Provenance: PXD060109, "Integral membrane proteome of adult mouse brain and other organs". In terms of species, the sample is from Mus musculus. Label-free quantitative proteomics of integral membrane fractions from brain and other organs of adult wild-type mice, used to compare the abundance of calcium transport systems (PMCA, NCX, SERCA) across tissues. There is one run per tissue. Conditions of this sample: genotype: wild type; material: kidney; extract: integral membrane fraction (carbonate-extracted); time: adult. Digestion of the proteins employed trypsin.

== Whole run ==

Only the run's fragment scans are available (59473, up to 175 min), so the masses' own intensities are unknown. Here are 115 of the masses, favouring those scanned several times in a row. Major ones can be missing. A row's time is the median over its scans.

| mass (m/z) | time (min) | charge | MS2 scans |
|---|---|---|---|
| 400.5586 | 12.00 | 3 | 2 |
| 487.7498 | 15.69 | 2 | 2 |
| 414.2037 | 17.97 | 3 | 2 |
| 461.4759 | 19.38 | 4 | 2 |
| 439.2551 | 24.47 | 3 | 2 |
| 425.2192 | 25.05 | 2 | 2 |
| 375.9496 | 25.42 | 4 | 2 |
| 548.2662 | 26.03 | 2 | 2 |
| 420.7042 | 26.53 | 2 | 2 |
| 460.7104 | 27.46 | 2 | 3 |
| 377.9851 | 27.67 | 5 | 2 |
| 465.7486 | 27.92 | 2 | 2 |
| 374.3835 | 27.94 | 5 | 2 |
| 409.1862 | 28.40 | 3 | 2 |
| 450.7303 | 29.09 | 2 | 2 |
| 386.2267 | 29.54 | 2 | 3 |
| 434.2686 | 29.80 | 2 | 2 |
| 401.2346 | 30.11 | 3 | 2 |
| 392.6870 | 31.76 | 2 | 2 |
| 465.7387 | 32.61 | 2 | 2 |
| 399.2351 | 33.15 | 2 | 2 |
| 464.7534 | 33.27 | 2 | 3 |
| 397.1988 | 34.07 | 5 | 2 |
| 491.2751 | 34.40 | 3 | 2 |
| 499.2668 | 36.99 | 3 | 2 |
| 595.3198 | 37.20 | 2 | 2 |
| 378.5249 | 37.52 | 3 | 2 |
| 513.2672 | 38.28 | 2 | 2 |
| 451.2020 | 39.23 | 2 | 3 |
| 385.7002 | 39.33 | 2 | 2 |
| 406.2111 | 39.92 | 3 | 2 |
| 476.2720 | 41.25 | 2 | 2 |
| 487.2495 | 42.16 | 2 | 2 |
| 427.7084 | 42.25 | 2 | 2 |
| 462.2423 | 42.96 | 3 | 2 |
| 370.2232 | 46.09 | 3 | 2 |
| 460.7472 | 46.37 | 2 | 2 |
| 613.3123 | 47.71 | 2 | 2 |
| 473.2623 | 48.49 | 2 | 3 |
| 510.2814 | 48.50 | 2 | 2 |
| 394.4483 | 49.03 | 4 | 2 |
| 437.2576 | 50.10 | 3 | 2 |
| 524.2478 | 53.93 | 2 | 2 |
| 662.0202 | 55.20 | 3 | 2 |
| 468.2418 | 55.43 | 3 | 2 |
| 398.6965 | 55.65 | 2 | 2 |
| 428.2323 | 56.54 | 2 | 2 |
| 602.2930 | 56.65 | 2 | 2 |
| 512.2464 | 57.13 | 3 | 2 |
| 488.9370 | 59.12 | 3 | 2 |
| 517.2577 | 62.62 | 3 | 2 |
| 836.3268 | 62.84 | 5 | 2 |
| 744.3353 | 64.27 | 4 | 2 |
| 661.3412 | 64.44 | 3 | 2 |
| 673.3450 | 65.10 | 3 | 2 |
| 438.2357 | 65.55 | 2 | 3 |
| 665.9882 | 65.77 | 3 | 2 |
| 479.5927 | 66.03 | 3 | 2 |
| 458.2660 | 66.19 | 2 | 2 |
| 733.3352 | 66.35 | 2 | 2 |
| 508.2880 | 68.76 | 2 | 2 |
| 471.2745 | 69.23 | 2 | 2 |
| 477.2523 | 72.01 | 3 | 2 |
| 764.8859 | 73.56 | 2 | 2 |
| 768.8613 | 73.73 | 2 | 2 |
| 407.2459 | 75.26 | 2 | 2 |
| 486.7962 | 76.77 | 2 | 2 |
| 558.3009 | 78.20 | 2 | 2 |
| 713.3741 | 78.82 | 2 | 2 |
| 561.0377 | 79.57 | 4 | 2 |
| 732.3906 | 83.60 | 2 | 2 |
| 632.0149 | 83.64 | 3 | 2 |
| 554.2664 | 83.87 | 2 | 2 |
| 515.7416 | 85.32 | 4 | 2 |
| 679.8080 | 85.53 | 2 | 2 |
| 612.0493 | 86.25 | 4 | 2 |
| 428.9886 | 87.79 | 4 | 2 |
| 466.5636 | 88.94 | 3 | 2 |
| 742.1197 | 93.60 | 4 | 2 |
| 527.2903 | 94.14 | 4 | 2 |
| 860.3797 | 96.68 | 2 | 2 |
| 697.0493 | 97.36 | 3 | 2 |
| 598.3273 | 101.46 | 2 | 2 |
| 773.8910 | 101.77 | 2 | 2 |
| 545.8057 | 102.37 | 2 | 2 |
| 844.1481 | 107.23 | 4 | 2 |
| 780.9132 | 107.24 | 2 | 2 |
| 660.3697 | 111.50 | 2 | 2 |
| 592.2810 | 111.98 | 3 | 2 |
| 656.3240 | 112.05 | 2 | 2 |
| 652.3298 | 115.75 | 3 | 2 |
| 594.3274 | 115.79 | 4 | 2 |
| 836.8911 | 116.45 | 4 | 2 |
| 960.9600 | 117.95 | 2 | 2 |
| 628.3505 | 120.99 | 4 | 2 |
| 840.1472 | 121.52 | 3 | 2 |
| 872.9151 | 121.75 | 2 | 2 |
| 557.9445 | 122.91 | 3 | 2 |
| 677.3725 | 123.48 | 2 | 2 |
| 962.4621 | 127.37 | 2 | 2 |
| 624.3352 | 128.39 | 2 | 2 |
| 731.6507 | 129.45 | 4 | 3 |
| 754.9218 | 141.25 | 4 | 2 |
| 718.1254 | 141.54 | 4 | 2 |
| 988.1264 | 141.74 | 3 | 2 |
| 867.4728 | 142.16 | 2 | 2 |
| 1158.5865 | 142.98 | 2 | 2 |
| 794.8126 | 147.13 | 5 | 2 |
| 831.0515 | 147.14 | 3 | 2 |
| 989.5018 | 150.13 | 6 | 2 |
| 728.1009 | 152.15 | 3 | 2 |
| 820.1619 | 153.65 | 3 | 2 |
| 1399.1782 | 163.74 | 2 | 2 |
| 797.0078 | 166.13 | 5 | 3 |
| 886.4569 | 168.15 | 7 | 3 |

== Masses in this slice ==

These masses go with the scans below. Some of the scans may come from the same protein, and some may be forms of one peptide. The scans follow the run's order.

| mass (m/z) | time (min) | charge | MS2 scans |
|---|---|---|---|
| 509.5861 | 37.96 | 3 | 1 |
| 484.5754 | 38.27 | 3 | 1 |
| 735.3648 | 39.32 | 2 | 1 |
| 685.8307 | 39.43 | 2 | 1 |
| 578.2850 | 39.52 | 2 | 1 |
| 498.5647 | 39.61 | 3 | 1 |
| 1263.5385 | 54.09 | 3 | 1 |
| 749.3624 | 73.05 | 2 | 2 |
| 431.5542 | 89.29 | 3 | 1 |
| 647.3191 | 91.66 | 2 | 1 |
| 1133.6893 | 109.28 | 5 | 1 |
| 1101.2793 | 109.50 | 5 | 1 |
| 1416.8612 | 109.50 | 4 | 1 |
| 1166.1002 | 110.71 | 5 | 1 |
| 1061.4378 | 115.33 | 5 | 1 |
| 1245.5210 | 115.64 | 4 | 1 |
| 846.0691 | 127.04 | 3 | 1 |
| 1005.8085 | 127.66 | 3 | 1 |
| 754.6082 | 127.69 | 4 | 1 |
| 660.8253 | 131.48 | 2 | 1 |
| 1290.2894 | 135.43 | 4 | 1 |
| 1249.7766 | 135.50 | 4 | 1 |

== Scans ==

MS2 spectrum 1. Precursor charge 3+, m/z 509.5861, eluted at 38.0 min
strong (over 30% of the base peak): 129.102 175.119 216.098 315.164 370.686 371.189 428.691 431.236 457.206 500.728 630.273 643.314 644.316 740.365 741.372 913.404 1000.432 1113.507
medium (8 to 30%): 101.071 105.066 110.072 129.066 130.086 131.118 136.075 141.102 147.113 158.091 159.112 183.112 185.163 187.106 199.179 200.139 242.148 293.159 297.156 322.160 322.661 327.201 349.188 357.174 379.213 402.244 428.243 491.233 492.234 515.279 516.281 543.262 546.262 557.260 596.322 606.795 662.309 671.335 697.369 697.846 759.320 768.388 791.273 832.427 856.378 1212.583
Putative peptide: VSQVLSGPESDH[Carbamidomethyl]SK
Confidence: about even
Other candidates: VSQVLSGPESD[Carbamidomethyl]HSK, less likely
The fragments leave the site open.
Fragment annotation for the leading candidate: {"101.071": "Imm-Q", "110.072": "Imm-H", "129.102": "y1-H2O", "130.086": "y1-NH3", "147.113": "y1", "159.112": "a2", "187.106": "b2", "297.156": "b3-H2O", "315.164": "b3", "428.691": "y7++", "457.206": "y8++", "500.728": "y9++", "543.262": "y4", "557.260": "y10++", "606.795": "y11++", "630.273": "y5", "662.309": "y12-NH3++", "759.320": "y6", "856.378": "y7", "913.404": "y8", "1000.432": "y9", "1113.507": "y10", "1212.583": "y11"}

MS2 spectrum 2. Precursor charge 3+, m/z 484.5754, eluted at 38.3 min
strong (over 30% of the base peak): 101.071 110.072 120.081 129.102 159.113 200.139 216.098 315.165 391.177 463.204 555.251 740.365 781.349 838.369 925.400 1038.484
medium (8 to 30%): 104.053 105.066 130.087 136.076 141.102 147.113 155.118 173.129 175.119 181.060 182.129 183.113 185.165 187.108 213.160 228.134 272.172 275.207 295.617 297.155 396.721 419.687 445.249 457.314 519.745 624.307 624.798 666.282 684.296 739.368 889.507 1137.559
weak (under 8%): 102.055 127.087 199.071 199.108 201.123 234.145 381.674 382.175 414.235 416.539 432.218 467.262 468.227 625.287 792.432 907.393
Putative peptide: VSQVLSGPESD[Dehydrated]HSK
Confidence: more likely than not
Other candidates: VSQVLSGPES[Dehydrated]DHSK, less likely; VSQVLSGPESDHS[Dehydrated]K, less likely
The fragments leave the site open.
Fragment annotation for the leading candidate: {"101.071": "Imm-Q", "102.055": "Imm-E", "110.072": "Imm-H", "129.102": "y1-H2O", "130.087": "y1-NH3", "147.113": "y1", "159.113": "a2", "173.129": "int. LS-CO", "183.113": "int. LS-H2O", "185.165": "int. VL-CO", "187.108": "b2", "200.139": "int. QV-CO", "201.123": "int. LS", "213.160": "int. VL", "216.098": "int. SQ", "228.134": "int. QV", "234.145": "y2", "297.155": "b3-H2O", "315.165": "b3", "382.175": "y7-H2O++", "391.177": "y7++", "414.235": "b4", "419.687": "y8++", "463.204": "y9++", "519.745": "y10++", "555.251": "y5", "624.307": "y12-H2O++", "624.798": "y12-NH3++", "666.282": "y6-H2O", "684.296": "y6", "781.349": "y7", "838.369": "y8", "907.393": "y9-H2O", "925.400": "y9", "1038.484": "y10", "1137.559": "y11"}

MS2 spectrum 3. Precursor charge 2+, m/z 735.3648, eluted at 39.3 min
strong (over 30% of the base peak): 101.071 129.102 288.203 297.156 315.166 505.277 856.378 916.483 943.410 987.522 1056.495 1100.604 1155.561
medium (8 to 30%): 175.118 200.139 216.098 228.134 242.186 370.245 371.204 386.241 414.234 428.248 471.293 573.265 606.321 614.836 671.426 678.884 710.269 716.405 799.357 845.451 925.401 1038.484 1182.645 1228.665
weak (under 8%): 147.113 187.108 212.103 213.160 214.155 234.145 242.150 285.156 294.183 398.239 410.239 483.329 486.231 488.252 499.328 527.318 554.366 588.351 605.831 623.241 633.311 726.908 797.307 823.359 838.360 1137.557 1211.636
Putative peptide: VSQVLSGPESDHSK
Confidence: almost certain
Fragment annotation: {"101.071": "Imm-Q", "129.102": "y1-H2O", "147.113": "y1", "187.108": "b2", "200.139": "int. QV-CO", "213.160": "int. VL", "216.098": "int. SQ", "228.134": "int. QV", "234.145": "y2", "297.156": "b3-H2O", "315.166": "b3", "371.204": "y3", "386.241": "a4", "414.234": "b4", "428.248": "int. SQVL", "486.231": "y4", "527.318": "b5", "573.265": "y5", "633.311": "y12-H2O++", "799.357": "y7", "856.378": "y8", "925.401": "y9-H2O", "943.410": "y9", "1038.484": "y10-H2O", "1056.495": "y10", "1137.557": "y11-H2O", "1155.561": "y11"}
Likely interfering peptide: LKQLAAEQGKDIR, charge 2, m/z 735.42; its peaks: y1 175.118, b2 242.186, y2 288.203, b3 370.245, b4 483.329, b5 554.366, y6 716.405, y7 845.451, y8 916.483, y9 987.522, y10 1100.604, b11 1182.645, y11 1228.665

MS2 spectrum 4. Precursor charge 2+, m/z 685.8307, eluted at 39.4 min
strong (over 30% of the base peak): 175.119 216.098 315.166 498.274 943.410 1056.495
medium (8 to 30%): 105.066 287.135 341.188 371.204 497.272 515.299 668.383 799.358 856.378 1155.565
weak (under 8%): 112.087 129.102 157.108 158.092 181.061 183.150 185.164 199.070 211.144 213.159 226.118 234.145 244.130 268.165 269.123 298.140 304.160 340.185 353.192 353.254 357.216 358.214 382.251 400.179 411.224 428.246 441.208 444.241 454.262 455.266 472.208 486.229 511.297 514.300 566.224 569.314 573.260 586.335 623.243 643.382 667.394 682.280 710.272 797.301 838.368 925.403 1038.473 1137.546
Relative to scan 3, the neutral mass is about 99.07 Da lighter. Recurring here: scan 3's y3, y4, y5, y7, y8, y9, y10 and y11. Moved by the same mass: that scan's b3 to 216.098 (b2 here), b4 to 315.166 (b3 here), b5 to 428.246 (b4 here).
Putative peptide: SQVLSGPESDHSK
Confidence: almost certain
Fragment annotation: {"129.102": "y1-H2O", "185.164": "int. VL-CO", "199.070": "b2-NH3", "213.159": "int. VL", "216.098": "b2", "234.145": "y2", "298.140": "b3-NH3", "315.166": "b3", "353.192": "y3-H2O", "371.204": "y3", "400.179": "y7++", "411.224": "b4-NH3", "428.246": "b4", "472.208": "y9++", "486.229": "y4", "497.272": "b5-H2O", "566.224": "int. PESDH", "573.260": "y5", "799.358": "y7", "838.368": "y8-H2O", "856.378": "y8", "925.403": "y9-H2O", "943.410": "y9", "1056.495": "y10", "1137.546": "y11-H2O", "1155.565": "y11"}

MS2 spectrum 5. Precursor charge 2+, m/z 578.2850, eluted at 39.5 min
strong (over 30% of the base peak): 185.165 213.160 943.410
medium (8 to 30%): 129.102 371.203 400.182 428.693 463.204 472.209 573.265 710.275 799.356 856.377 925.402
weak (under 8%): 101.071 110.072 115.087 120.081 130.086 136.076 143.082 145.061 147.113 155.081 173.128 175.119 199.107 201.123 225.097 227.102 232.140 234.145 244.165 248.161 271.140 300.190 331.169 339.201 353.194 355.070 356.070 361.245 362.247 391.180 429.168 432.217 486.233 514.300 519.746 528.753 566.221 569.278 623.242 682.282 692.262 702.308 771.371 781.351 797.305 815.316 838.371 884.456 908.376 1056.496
Against scan 4, this peptide measures about 215.09 Da lighter. The peaks in common include that scan's y4, y5, y7, y7++, y8, y9, y9++ and y10. Moved by the same mass: that scan's b4 to 213.160 (b2 here).
Putative peptide: VLSGPESDHSK
Confidence: almost certain
Fragment annotation: {"110.072": "Imm-H", "129.102": "y1-H2O", "130.086": "y1-NH3", "145.061": "int. SG", "147.113": "y1", "155.081": "int. GP", "173.128": "int. LS-CO", "185.165": "a2", "199.107": "int. PE-CO", "201.123": "int. LS", "213.160": "b2", "225.097": "int. HS", "227.102": "int. PE", "234.145": "y2", "300.190": "b3", "339.201": "b4-H2O", "353.194": "y3-H2O", "371.203": "y3", "391.180": "y7-H2O++", "400.182": "y7++", "428.693": "y8++", "463.204": "y9-H2O++", "472.209": "y9++", "486.233": "y4", "519.746": "y10-H2O++", "528.753": "y10++", "566.221": "int. PESDH", "569.278": "p-H2O++", "573.265": "y5", "702.308": "y6", "781.351": "y7-H2O", "799.356": "y7", "838.371": "y8-H2O", "856.377": "y8", "925.402": "y9-H2O", "943.410": "y9", "1056.496": "y10"}

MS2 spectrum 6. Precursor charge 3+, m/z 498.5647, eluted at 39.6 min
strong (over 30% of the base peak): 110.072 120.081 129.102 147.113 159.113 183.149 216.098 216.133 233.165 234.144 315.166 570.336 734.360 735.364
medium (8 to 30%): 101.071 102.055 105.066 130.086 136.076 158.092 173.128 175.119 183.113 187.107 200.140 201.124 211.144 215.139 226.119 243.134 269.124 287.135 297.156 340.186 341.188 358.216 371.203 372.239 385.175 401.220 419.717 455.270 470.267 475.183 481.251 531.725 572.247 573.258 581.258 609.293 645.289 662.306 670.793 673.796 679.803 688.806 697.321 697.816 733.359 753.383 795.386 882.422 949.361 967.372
Against scan 3, this peptide measures about 23.96 Da heavier. The peaks in common include that scan's b2, b3, y1, y2, y3 and y5. Shifted by that mass: that scan's y9 to 967.372.
Putative peptide: VSQVLSGPESDHSK plus an aluminium ion in place of three protons (+23.958 Da), site not determined
Confidence: highly likely
Fragment annotation: {"101.071": "Imm-Q", "110.072": "Imm-H", "129.102": "y1-H2O", "130.086": "y1-NH3", "147.113": "y1", "159.113": "a2", "187.107": "b2", "216.133": "y2-H2O", "234.144": "y2", "287.135": "y5++", "297.156": "b3-H2O", "315.166": "b3", "371.203": "y3", "475.183": "y9-H2O++", "531.725": "y10-H2O++", "573.258": "y5", "581.258": "y11-H2O++", "645.289": "y12-H2O++", "688.806": "y13-H2O++", "697.816": "y13++", "949.361": "y9-H2O", "967.372": "y9"}

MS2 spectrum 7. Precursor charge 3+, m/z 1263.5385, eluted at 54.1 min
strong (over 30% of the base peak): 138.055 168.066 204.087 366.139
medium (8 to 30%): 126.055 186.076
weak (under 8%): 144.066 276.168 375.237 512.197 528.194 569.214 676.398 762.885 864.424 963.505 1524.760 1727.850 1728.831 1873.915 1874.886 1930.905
Putative peptide: TAFQNGTESTIVTR plus an N-glycan near 2264 Da; its composition is open
Confidence: highly likely
Fragment annotation: {"138.055": "oxonium HexNAc fragment", "144.066": "oxonium HexNAc fragment", "168.066": "oxonium HexNAc-2H2O", "186.076": "oxonium HexNAc-H2O", "204.087": "oxonium HexNAc", "276.168": "y2", "366.139": "oxonium HexHexNAc", "375.237": "y3", "512.197": "oxonium HexHexNAcFuc", "528.194": "oxonium Hex2HexNAc", "676.398": "y6", "762.885": "Y0++", "864.424": "Y1++", "963.505": "y9", "1524.760": "Y0", "1727.850": "Y1", "1873.915": "Y1+Fuc", "1930.905": "Y2"}

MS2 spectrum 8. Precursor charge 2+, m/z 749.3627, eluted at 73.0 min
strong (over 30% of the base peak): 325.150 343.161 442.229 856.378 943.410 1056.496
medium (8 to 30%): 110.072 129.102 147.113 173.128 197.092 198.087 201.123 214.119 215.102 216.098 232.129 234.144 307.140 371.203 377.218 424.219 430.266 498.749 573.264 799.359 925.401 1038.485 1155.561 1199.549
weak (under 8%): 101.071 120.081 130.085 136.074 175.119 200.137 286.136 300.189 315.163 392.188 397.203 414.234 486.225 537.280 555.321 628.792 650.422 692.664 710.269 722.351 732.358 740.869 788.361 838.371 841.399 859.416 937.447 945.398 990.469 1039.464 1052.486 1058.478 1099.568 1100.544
Compared with scan 3, this peptide measures about 28.00 Da heavier. The peaks in common include scan 3's y3, y4, y5, y7, y8, y9, y10 and y11. Shifted by that mass: scan 3's b2 to 215.102, b3 to 343.161, b4 to 442.229.
Putative peptide: [Formyl]-VSQVLSGPESDHSK
Confidence: highly likely
Fragment annotation: {"101.071": "Imm-Q", "110.072": "Imm-H", "129.102": "y1-H2O", "130.085": "y1-NH3", "147.113": "y1", "173.128": "int. LS-CO", "197.092": "b2-H2O", "198.087": "int. SQ-H2O", "201.123": "int. LS", "215.102": "b2", "216.098": "int. SQ", "234.144": "y2", "300.189": "int. VLS", "315.163": "a3", "325.150": "b3-H2O", "343.161": "b3", "371.203": "y3", "414.234": "a4", "424.219": "b4-H2O", "442.229": "b4", "486.225": "y4", "573.264": "y5", "799.359": "y7", "838.371": "y8-H2O", "856.378": "y8", "925.401": "y9-H2O", "943.410": "y9", "1038.485": "y10-H2O", "1039.464": "y10-NH3", "1056.496": "y10", "1155.561": "y11"}

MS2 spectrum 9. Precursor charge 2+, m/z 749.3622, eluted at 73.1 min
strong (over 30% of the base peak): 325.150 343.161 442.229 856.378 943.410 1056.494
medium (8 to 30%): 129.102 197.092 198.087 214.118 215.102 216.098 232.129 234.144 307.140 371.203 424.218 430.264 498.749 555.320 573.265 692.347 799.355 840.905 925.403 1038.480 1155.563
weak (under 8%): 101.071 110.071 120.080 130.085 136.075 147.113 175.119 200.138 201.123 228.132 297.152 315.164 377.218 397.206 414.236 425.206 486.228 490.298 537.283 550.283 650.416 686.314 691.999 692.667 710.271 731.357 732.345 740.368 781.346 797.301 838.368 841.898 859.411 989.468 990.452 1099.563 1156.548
The same precursor as scan 8 and at about the same time. Shared peaks include scan 8's y3, y4, y5, y7, y8, y9, y10 and y11.
Putative peptide: [Formyl]-VSQVLSGPESDHSK
Confidence: highly likely
Fragment annotation: {"101.071": "Imm-Q", "110.071": "Imm-H", "129.102": "y1-H2O", "130.085": "y1-NH3", "147.113": "y1", "197.092": "b2-H2O", "198.087": "int. SQ-H2O", "200.138": "int. QV-CO", "201.123": "int. LS", "215.102": "b2", "216.098": "int. SQ", "228.132": "int. QV", "234.144": "y2", "315.164": "a3", "325.150": "b3-H2O", "343.161": "b3", "371.203": "y3", "414.236": "a4", "424.218": "b4-H2O", "425.206": "b4-NH3", "442.229": "b4", "486.228": "y4", "573.265": "y5", "781.346": "y7-H2O", "799.355": "y7", "838.368": "y8-H2O", "856.378": "y8", "925.403": "y9-H2O", "943.410": "y9", "1038.480": "y10-H2O", "1056.494": "y10", "1155.563": "y11"}

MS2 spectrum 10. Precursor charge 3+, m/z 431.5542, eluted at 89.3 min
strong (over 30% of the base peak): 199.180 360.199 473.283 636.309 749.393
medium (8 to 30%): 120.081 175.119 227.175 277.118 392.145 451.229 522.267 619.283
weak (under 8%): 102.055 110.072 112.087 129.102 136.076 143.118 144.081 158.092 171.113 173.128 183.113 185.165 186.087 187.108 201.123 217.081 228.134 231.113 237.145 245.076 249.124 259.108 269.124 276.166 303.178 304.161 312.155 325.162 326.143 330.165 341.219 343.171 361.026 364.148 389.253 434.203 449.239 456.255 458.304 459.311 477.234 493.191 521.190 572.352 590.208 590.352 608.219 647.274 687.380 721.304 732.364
Putative peptide: ISEFEDVIGQR
Confidence: almost certain
Fragment annotation: {"102.055": "Imm-E", "112.087": "Imm-R-NH3", "120.081": "Imm-F", "158.092": "y1-NH3", "173.128": "a2", "175.119": "y1", "183.113": "b2-H2O", "201.123": "b2", "237.145": "y4++", "303.178": "y2", "312.155": "b3-H2O", "330.165": "b3", "343.171": "y3-NH3", "360.199": "y3", "364.148": "int. SEF", "392.145": "int. FED", "449.239": "a4", "456.255": "y4-NH3", "473.283": "y4", "477.234": "b4", "493.191": "int. SEFE", "521.190": "int. EFED", "572.352": "y5", "687.380": "y6", "721.304": "b6"}

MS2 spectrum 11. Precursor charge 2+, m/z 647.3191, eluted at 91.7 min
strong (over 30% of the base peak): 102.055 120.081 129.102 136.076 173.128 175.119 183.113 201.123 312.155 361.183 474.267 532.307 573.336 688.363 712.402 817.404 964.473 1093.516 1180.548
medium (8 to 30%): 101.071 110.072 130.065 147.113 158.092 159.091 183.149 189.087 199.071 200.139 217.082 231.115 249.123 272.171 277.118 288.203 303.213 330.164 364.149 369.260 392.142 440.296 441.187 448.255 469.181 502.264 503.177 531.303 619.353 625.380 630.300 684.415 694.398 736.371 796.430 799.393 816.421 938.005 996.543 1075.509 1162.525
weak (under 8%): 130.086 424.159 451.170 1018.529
Relative to scan 10, the neutral mass is about 0.98 Da heavier. Shared peaks include that scan's b2, b3 and y1. Moved by the same mass: scan 10's y3 to 361.183, y4 to 474.267, y5 to 573.336, y6 to 688.363.
Putative peptide: ISEFEDVIGQ[Deamidated]R
Confidence: almost certain
Fragment annotation: {"102.055": "Imm-E", "120.081": "Imm-F", "158.092": "y1-NH3", "173.128": "a2", "175.119": "y1", "183.113": "b2-H2O", "189.087": "int. SE-CO", "199.071": "int. SE-H2O", "201.123": "b2", "217.082": "int. SE", "249.123": "int. EF-CO", "277.118": "int. EF", "312.155": "b3-H2O", "330.164": "b3", "361.183": "y3", "364.149": "int. SEF", "392.142": "int. FED", "474.267": "y4", "573.336": "y5", "688.363": "y6", "799.393": "y7-H2O", "817.404": "y7", "964.473": "y8", "1075.509": "y9-H2O", "1093.516": "y9", "1180.548": "y10"}

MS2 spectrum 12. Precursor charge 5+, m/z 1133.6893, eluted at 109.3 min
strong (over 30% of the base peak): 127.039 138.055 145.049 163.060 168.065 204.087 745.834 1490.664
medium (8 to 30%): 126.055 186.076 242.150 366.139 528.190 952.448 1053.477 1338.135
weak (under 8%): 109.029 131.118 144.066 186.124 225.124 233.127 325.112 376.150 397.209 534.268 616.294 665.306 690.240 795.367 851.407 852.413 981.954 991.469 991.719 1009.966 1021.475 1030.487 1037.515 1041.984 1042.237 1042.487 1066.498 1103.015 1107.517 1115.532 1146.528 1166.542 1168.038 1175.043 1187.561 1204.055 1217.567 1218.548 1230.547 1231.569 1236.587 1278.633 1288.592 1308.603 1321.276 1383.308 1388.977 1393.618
Putative peptide: IQPGKEHNFNIYN[Glycan:HexNAc2Hex8]DSVSDSLNVPYDYTSVMHYSK
Confidence: highly likely
Fragment annotation: {"138.055": "oxonium HexNAc fragment", "144.066": "oxonium HexNAc fragment", "168.065": "oxonium HexNAc-2H2O", "186.076": "oxonium HexNAc-H2O", "186.124": "int. GK", "204.087": "oxonium HexNAc", "225.124": "b2-NH3", "242.150": "b2", "366.139": "oxonium HexHexNAc", "376.150": "int. PYD", "397.209": "y3", "528.190": "oxonium Hex2HexNAc", "534.268": "y4", "665.306": "y5", "745.834": "y12++", "795.367": "y13++", "851.407": "y7", "952.448": "y8", "1009.966": "y17++", "1021.475": "b18-NH3++", "1041.984": "Y1++++", "1042.237": "Y1++++ M+1", "1042.487": "Y1++++ M+2", "1053.477": "y18++", "1103.015": "y19++", "1115.532": "y9", "1146.528": "y20++", "1204.055": "y21++", "1230.547": "y10", "1236.587": "b22++", "1321.276": "Y0+++", "1388.977": "Y1+++", "1393.618": "y11", "1490.664": "y12"}

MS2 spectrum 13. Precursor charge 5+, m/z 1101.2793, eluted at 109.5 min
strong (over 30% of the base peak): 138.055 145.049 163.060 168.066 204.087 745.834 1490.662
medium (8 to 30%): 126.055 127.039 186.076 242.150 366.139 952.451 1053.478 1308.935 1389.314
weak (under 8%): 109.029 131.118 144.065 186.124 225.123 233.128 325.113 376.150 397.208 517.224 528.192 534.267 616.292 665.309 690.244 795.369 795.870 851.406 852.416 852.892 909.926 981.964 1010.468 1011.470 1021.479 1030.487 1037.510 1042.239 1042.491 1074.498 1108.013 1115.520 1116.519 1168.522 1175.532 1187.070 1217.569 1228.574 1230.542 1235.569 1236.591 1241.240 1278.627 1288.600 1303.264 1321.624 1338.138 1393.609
Putative peptide: unassigned

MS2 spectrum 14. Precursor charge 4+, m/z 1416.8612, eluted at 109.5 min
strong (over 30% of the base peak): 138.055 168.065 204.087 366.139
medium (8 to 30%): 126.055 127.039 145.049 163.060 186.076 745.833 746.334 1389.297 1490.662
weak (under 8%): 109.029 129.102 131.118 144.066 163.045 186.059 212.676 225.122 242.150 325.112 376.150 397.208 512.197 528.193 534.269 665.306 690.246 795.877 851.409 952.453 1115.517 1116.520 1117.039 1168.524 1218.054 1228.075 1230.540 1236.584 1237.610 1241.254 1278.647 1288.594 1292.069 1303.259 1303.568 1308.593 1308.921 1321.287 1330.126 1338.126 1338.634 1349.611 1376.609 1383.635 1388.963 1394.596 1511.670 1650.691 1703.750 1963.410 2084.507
Putative peptide: IQPGKEHNFNIYNDSVSDSLNVPYDYTSVMHYSK carrying about 1703 Da of N-glycan of unsettled composition
Confidence: highly likely
Fragment annotation: {"129.102": "y1-H2O", "138.055": "oxonium HexNAc fragment", "144.066": "oxonium HexNAc fragment", "168.065": "oxonium HexNAc-2H2O", "186.076": "oxonium HexNAc-H2O", "204.087": "oxonium HexNAc", "225.122": "b2-NH3", "242.150": "b2", "366.139": "oxonium HexHexNAc", "376.150": "int. PYD", "397.208": "y3", "528.193": "oxonium Hex2HexNAc", "534.269": "y4", "665.306": "y5", "745.833": "y12++", "746.334": "y12++ M+1", "851.409": "y7", "952.453": "y8", "1115.517": "y9", "1228.075": "b22-NH3++", "1230.540": "y10", "1236.584": "b22++", "1278.647": "b11", "1321.287": "Y0+++", "1388.963": "Y1+++", "1490.662": "y12", "1703.750": "y14"}

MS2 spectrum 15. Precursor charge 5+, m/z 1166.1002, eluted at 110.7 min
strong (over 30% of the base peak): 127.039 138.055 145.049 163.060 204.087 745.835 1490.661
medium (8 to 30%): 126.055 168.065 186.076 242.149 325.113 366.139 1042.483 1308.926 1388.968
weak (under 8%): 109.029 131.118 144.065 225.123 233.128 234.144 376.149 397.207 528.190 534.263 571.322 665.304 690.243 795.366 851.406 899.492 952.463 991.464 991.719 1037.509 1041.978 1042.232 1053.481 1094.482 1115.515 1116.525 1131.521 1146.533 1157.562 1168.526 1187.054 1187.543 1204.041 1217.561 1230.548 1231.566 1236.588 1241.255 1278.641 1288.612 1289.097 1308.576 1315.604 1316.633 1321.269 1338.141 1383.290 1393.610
Putative peptide: IQPGKEHNFNIYN[Glycan:HexNAc2Hex9]DSVSDSLNVPYDYTSVMHYSK
Confidence: highly likely
Fragment annotation: {"138.055": "oxonium HexNAc fragment", "144.065": "oxonium HexNAc fragment", "168.065": "oxonium HexNAc-2H2O", "186.076": "oxonium HexNAc-H2O", "204.087": "oxonium HexNAc", "225.123": "b2-NH3", "234.144": "y2", "242.149": "b2", "366.139": "oxonium HexHexNAc", "376.149": "int. PYD", "397.207": "y3", "528.190": "oxonium Hex2HexNAc", "534.263": "y4", "665.304": "y5", "745.835": "y12++", "795.366": "y13++", "851.406": "y7", "952.463": "y8", "1041.978": "Y1++++", "1042.232": "Y1++++ M+1", "1042.483": "Y1++++ M+2", "1053.481": "y18++", "1094.482": "y19-NH3++", "1115.515": "y9", "1116.525": "y9 M+1", "1146.533": "y20++", "1187.054": "b21++", "1204.041": "y21++", "1230.548": "y10", "1236.588": "b22++", "1278.641": "b11", "1321.269": "Y0+++", "1388.968": "Y1+++", "1393.610": "y11", "1490.661": "y12"}

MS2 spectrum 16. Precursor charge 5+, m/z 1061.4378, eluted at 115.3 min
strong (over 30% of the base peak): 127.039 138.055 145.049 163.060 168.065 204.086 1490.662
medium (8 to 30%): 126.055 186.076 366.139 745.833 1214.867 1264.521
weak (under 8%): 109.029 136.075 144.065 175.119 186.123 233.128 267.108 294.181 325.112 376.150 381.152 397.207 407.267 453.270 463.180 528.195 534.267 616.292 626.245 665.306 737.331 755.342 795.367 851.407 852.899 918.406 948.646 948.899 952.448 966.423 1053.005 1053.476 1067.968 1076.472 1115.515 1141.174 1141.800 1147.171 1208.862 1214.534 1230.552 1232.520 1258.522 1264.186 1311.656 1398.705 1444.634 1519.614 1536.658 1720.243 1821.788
Putative peptide: unknown

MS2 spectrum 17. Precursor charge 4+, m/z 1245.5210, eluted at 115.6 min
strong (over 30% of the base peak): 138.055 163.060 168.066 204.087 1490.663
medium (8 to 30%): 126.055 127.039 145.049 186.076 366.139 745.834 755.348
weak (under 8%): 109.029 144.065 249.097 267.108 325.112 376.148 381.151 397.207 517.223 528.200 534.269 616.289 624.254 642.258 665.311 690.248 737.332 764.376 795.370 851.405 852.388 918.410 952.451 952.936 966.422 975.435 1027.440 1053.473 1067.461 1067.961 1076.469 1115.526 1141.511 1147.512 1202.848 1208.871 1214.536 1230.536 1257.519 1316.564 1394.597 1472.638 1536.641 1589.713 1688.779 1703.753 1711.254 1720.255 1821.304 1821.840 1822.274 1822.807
Putative peptide: none found

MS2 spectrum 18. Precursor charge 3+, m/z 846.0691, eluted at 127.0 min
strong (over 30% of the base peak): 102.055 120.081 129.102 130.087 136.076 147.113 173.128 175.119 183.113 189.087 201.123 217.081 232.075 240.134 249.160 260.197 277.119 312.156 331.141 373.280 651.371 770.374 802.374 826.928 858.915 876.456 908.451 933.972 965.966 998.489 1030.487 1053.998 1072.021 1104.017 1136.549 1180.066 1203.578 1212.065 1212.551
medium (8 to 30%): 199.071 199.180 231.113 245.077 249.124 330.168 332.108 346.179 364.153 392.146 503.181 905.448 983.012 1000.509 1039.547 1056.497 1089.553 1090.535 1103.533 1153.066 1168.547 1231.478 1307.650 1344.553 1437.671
Against scan 10, this peptide measures about 1243.54 Da heavier. Recurring here: scan 10's b2 and b3. Moved by the same mass, divided by the ion's charge: that scan's y4++ to 858.915 (y14++ here).
Putative peptide: ISEFEDVIGQRM[Oxidation]DFSDYDLLK
Confidence: almost certain
Fragment annotation: {"102.055": "Imm-E", "120.081": "Imm-F", "129.102": "y1-H2O", "130.087": "y1-NH3", "136.076": "Imm-Y", "147.113": "y1", "173.128": "a2", "183.113": "b2-H2O", "189.087": "int. SE-CO", "199.071": "int. SE-H2O", "201.123": "b2", "217.081": "int. SE", "245.077": "int. ED", "249.124": "int. EF-CO", "260.197": "y2", "277.119": "int. EF", "312.156": "b3-H2O", "330.168": "b3", "364.153": "int. SEF", "373.280": "y3", "392.146": "int. FED", "651.371": "y5", "770.374": "y13-CH4SO++", "802.374": "y13++", "858.915": "y14++", "876.456": "y15-CH4SO++", "908.451": "y15++", "933.972": "y16-CH4SO++", "965.966": "y16++", "998.489": "y17-CH4SO++", "1000.509": "y8", "1030.487": "y17++", "1072.021": "y18-CH4SO++", "1104.017": "y18++", "1136.549": "y19-CH4SO++", "1168.547": "y19++", "1180.066": "y20-CH4SO++", "1212.065": "y20++"}

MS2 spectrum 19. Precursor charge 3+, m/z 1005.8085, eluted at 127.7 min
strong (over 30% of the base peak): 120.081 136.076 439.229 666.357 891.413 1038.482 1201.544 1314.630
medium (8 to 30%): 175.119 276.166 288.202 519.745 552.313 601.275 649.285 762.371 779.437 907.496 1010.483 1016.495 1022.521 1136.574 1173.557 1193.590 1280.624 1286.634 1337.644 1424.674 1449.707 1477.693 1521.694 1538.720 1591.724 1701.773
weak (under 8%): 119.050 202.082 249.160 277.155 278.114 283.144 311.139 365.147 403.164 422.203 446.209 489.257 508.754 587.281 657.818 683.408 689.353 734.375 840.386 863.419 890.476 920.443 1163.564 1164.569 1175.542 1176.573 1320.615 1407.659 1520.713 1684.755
Putative peptide: RGFQC[Carbamidomethyl]LEFYLYNSGSGNDQLNIYTR
Confidence: almost certain
Fragment annotation: {"120.081": "Imm-F", "136.076": "Imm-Y", "175.119": "y1", "202.082": "int. NS", "249.160": "int. YL-CO", "276.166": "y2", "277.155": "int. YL", "278.114": "int. YN", "283.144": "int. FY-CO", "311.139": "int. FY", "365.147": "int. YNS", "403.164": "int. C[Carbamidomethyl]LE", "422.203": "y3-NH3", "439.229": "y3", "446.209": "b7++", "489.257": "b4", "519.745": "b8++", "552.313": "y4", "601.275": "b9++", "649.285": "b5", "657.818": "b10++", "666.357": "y5", "734.375": "a6", "762.371": "b6", "779.437": "y6", "863.419": "a7", "890.476": "y7-NH3", "891.413": "b7", "907.496": "y7", "1010.483": "a8", "1022.521": "y8", "1038.482": "b8", "1136.574": "y9", "1173.557": "a9", "1176.573": "y10-NH3", "1193.590": "y10", "1201.544": "b9", "1280.624": "y11", "1286.634": "a10", "1314.630": "b10", "1320.615": "y12-NH3", "1337.644": "y12", "1407.659": "y13-NH3", "1424.674": "y13", "1449.707": "a11", "1477.693": "b11", "1520.713": "y14-H2O", "1521.694": "y14-NH3", "1538.720": "y14", "1591.724": "b12", "1684.755": "y15-NH3", "1701.773": "y15"}

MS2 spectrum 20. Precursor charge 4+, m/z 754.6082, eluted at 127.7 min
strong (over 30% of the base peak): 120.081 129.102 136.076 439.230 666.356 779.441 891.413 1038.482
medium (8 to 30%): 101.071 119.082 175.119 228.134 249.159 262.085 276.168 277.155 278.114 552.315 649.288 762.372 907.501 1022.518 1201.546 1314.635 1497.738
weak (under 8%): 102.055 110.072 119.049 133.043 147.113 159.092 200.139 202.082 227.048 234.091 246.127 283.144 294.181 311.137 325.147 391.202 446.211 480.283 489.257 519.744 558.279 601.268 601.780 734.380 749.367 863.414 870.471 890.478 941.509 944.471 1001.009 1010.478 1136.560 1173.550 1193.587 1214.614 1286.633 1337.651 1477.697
Same neutral mass as scan 19, at another charge and at about the same time. Recurring here: scan 19's y4, y5, y6, y7, y8, y9, y10 and y12.
Putative peptide: RGFQC[Carbamidomethyl]LEFYLYNSGSGNDQLNIYTR
Confidence: almost certain
Fragment annotation: {"101.071": "Imm-Q", "102.055": "Imm-E", "120.081": "Imm-F", "133.043": "Imm-C(cam)", "136.076": "Imm-Y", "175.119": "y1", "200.139": "int. LN-CO", "202.082": "int. NS", "228.134": "int. LN", "249.159": "int. YL-CO", "276.168": "y2", "277.155": "int. YL", "278.114": "int. YN", "283.144": "int. FY-CO", "311.137": "int. FY", "325.147": "b5++", "439.230": "y3", "446.211": "b7++", "489.257": "b4", "519.744": "b8++", "552.315": "y4", "649.288": "b5", "666.356": "y5", "734.380": "a6", "762.372": "b6", "779.441": "y6", "863.414": "a7", "890.478": "y7-NH3", "891.413": "b7", "907.501": "y7", "1022.518": "y8", "1038.482": "b8", "1136.560": "y9", "1173.550": "a9", "1193.587": "y10", "1201.546": "b9", "1286.633": "a10", "1314.635": "b10", "1337.651": "y12", "1477.697": "b11"}

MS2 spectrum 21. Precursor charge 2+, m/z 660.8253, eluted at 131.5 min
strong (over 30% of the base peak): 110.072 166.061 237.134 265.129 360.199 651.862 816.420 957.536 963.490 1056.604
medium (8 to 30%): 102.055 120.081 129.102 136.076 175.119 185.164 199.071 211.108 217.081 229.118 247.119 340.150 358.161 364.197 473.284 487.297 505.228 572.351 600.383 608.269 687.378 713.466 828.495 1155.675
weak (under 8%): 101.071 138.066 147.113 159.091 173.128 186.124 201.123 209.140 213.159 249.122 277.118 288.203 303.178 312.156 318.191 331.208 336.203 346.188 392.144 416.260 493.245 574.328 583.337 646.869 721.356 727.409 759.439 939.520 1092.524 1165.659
Compared with scan 10, the neutral mass is about 28.00 Da heavier. Recurring here: that scan's y1, y2, y3, y4, y5 and y6. Shifted by that mass: that scan's b2 to 229.118, b3 to 358.161, b4 to 505.228.
Putative peptide: [Formyl]-ISEFEDVIGQR
Confidence: highly likely
Fragment annotation: {"101.071": "Imm-Q", "102.055": "Imm-E", "120.081": "Imm-F", "175.119": "y1", "201.123": "a2", "211.108": "b2-H2O", "229.118": "b2", "303.178": "y2", "340.150": "b3-H2O", "358.161": "b3", "360.199": "y3", "392.144": "int. FED", "473.284": "y4", "505.228": "b4", "572.351": "y5", "687.378": "y6", "816.420": "y7", "963.490": "y8", "1092.524": "y9"}

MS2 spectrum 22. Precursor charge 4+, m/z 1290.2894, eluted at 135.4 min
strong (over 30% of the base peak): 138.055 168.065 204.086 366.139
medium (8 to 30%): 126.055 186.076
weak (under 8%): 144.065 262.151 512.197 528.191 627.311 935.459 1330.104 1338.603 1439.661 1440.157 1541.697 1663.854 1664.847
Putative peptide: no peptide assigned

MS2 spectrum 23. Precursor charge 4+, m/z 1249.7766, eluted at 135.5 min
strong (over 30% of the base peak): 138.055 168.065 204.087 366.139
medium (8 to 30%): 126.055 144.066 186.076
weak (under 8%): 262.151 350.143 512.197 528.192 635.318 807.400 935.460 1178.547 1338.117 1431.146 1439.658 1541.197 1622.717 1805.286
Putative peptide: DSGFFMHFNTSILNEGATAMLESR with an N-glycan of about 2321 Da, composition not settled
Confidence: highly likely
Fragment annotation: {"138.055": "oxonium HexNAc fragment", "144.066": "oxonium HexNAc fragment", "168.065": "oxonium HexNAc-2H2O", "186.076": "oxonium HexNAc-H2O", "204.087": "oxonium HexNAc", "262.151": "y2", "366.139": "oxonium HexHexNAc", "512.197": "oxonium HexHexNAcFuc", "528.192": "oxonium Hex2HexNAc", "635.318": "y5", "807.400": "y7", "935.460": "y9", "1178.547": "y11", "1338.117": "Y0++", "1439.658": "Y1++", "1541.197": "Y2++"}

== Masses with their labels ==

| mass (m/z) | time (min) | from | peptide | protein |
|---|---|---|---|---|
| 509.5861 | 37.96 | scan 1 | VSQVLSGPESDH[Carbamidomethyl]SK (uncertain) | Mep1b, if the peptide is right |
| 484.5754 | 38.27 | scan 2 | VSQVLSGPESD[Dehydrated]HSK (site uncertain) | Mep1b |
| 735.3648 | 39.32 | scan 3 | VSQVLSGPESDHSK | Mep1b |
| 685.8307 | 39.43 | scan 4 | SQVLSGPESDHSK | Mep1b |
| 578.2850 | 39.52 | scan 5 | VLSGPESDHSK | Mep1b |
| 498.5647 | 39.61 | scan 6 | VSQVLSGPESDHSK and an aluminium ion in place of three protons (+23.958 Da), position not fixed by the fragments | Mep1b |
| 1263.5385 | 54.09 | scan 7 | TAFQNGTESTIVTR with an N-glycan of about 2264 Da, composition not settled | Mep1b |
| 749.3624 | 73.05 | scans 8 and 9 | [Formyl]-VSQVLSGPESDHSK | Mep1b |
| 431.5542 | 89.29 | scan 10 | ISEFEDVIGQR | Mep1b |
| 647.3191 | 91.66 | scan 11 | ISEFEDVIGQ[Deamidated]R | Mep1b |
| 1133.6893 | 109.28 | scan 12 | IQPGKEHNFNIYN[Glycan:HexNAc2Hex8]DSVSDSLNVPYDYTSVMHYSK | Mep1b |
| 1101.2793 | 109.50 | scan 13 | not assigned | - |
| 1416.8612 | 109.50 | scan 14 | IQPGKEHNFNIYNDSVSDSLNVPYDYTSVMHYSK carrying about 1703 Da of N-glycan of unsettled composition | Mep1b |
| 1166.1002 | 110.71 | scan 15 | IQPGKEHNFNIYN[Glycan:HexNAc2Hex9]DSVSDSLNVPYDYTSVMHYSK | Mep1b |
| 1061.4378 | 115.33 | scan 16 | not assigned | - |
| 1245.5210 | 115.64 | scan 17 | not assigned | - |
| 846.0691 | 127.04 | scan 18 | ISEFEDVIGQRM[Oxidation]DFSDYDLLK | Mep1b |
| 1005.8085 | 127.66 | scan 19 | RGFQC[Carbamidomethyl]LEFYLYNSGSGNDQLNIYTR | Mep1b |
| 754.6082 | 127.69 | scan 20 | RGFQC[Carbamidomethyl]LEFYLYNSGSGNDQLNIYTR | Mep1b |
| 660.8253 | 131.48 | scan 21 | [Formyl]-ISEFEDVIGQR | Mep1b |
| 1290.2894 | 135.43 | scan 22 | not assigned | - |
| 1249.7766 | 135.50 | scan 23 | DSGFFMHFNTSILNEGATAMLESR carrying about 2321 Da of N-glycan of unsettled composition | Mep1b |

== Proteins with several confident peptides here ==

- Scans 2, 3, 4, 5, 6, 7, 8, 9, 10, 11, 12, 14, 15, 18, 19, 20, 21 and 23: 9 peptides of Meprin A subunit beta (Mep1b, Q61847). These scans cover residues 181-249, 289-302, 308-331 and 337-361 of its 704 residues. Scan 1 may belong here too.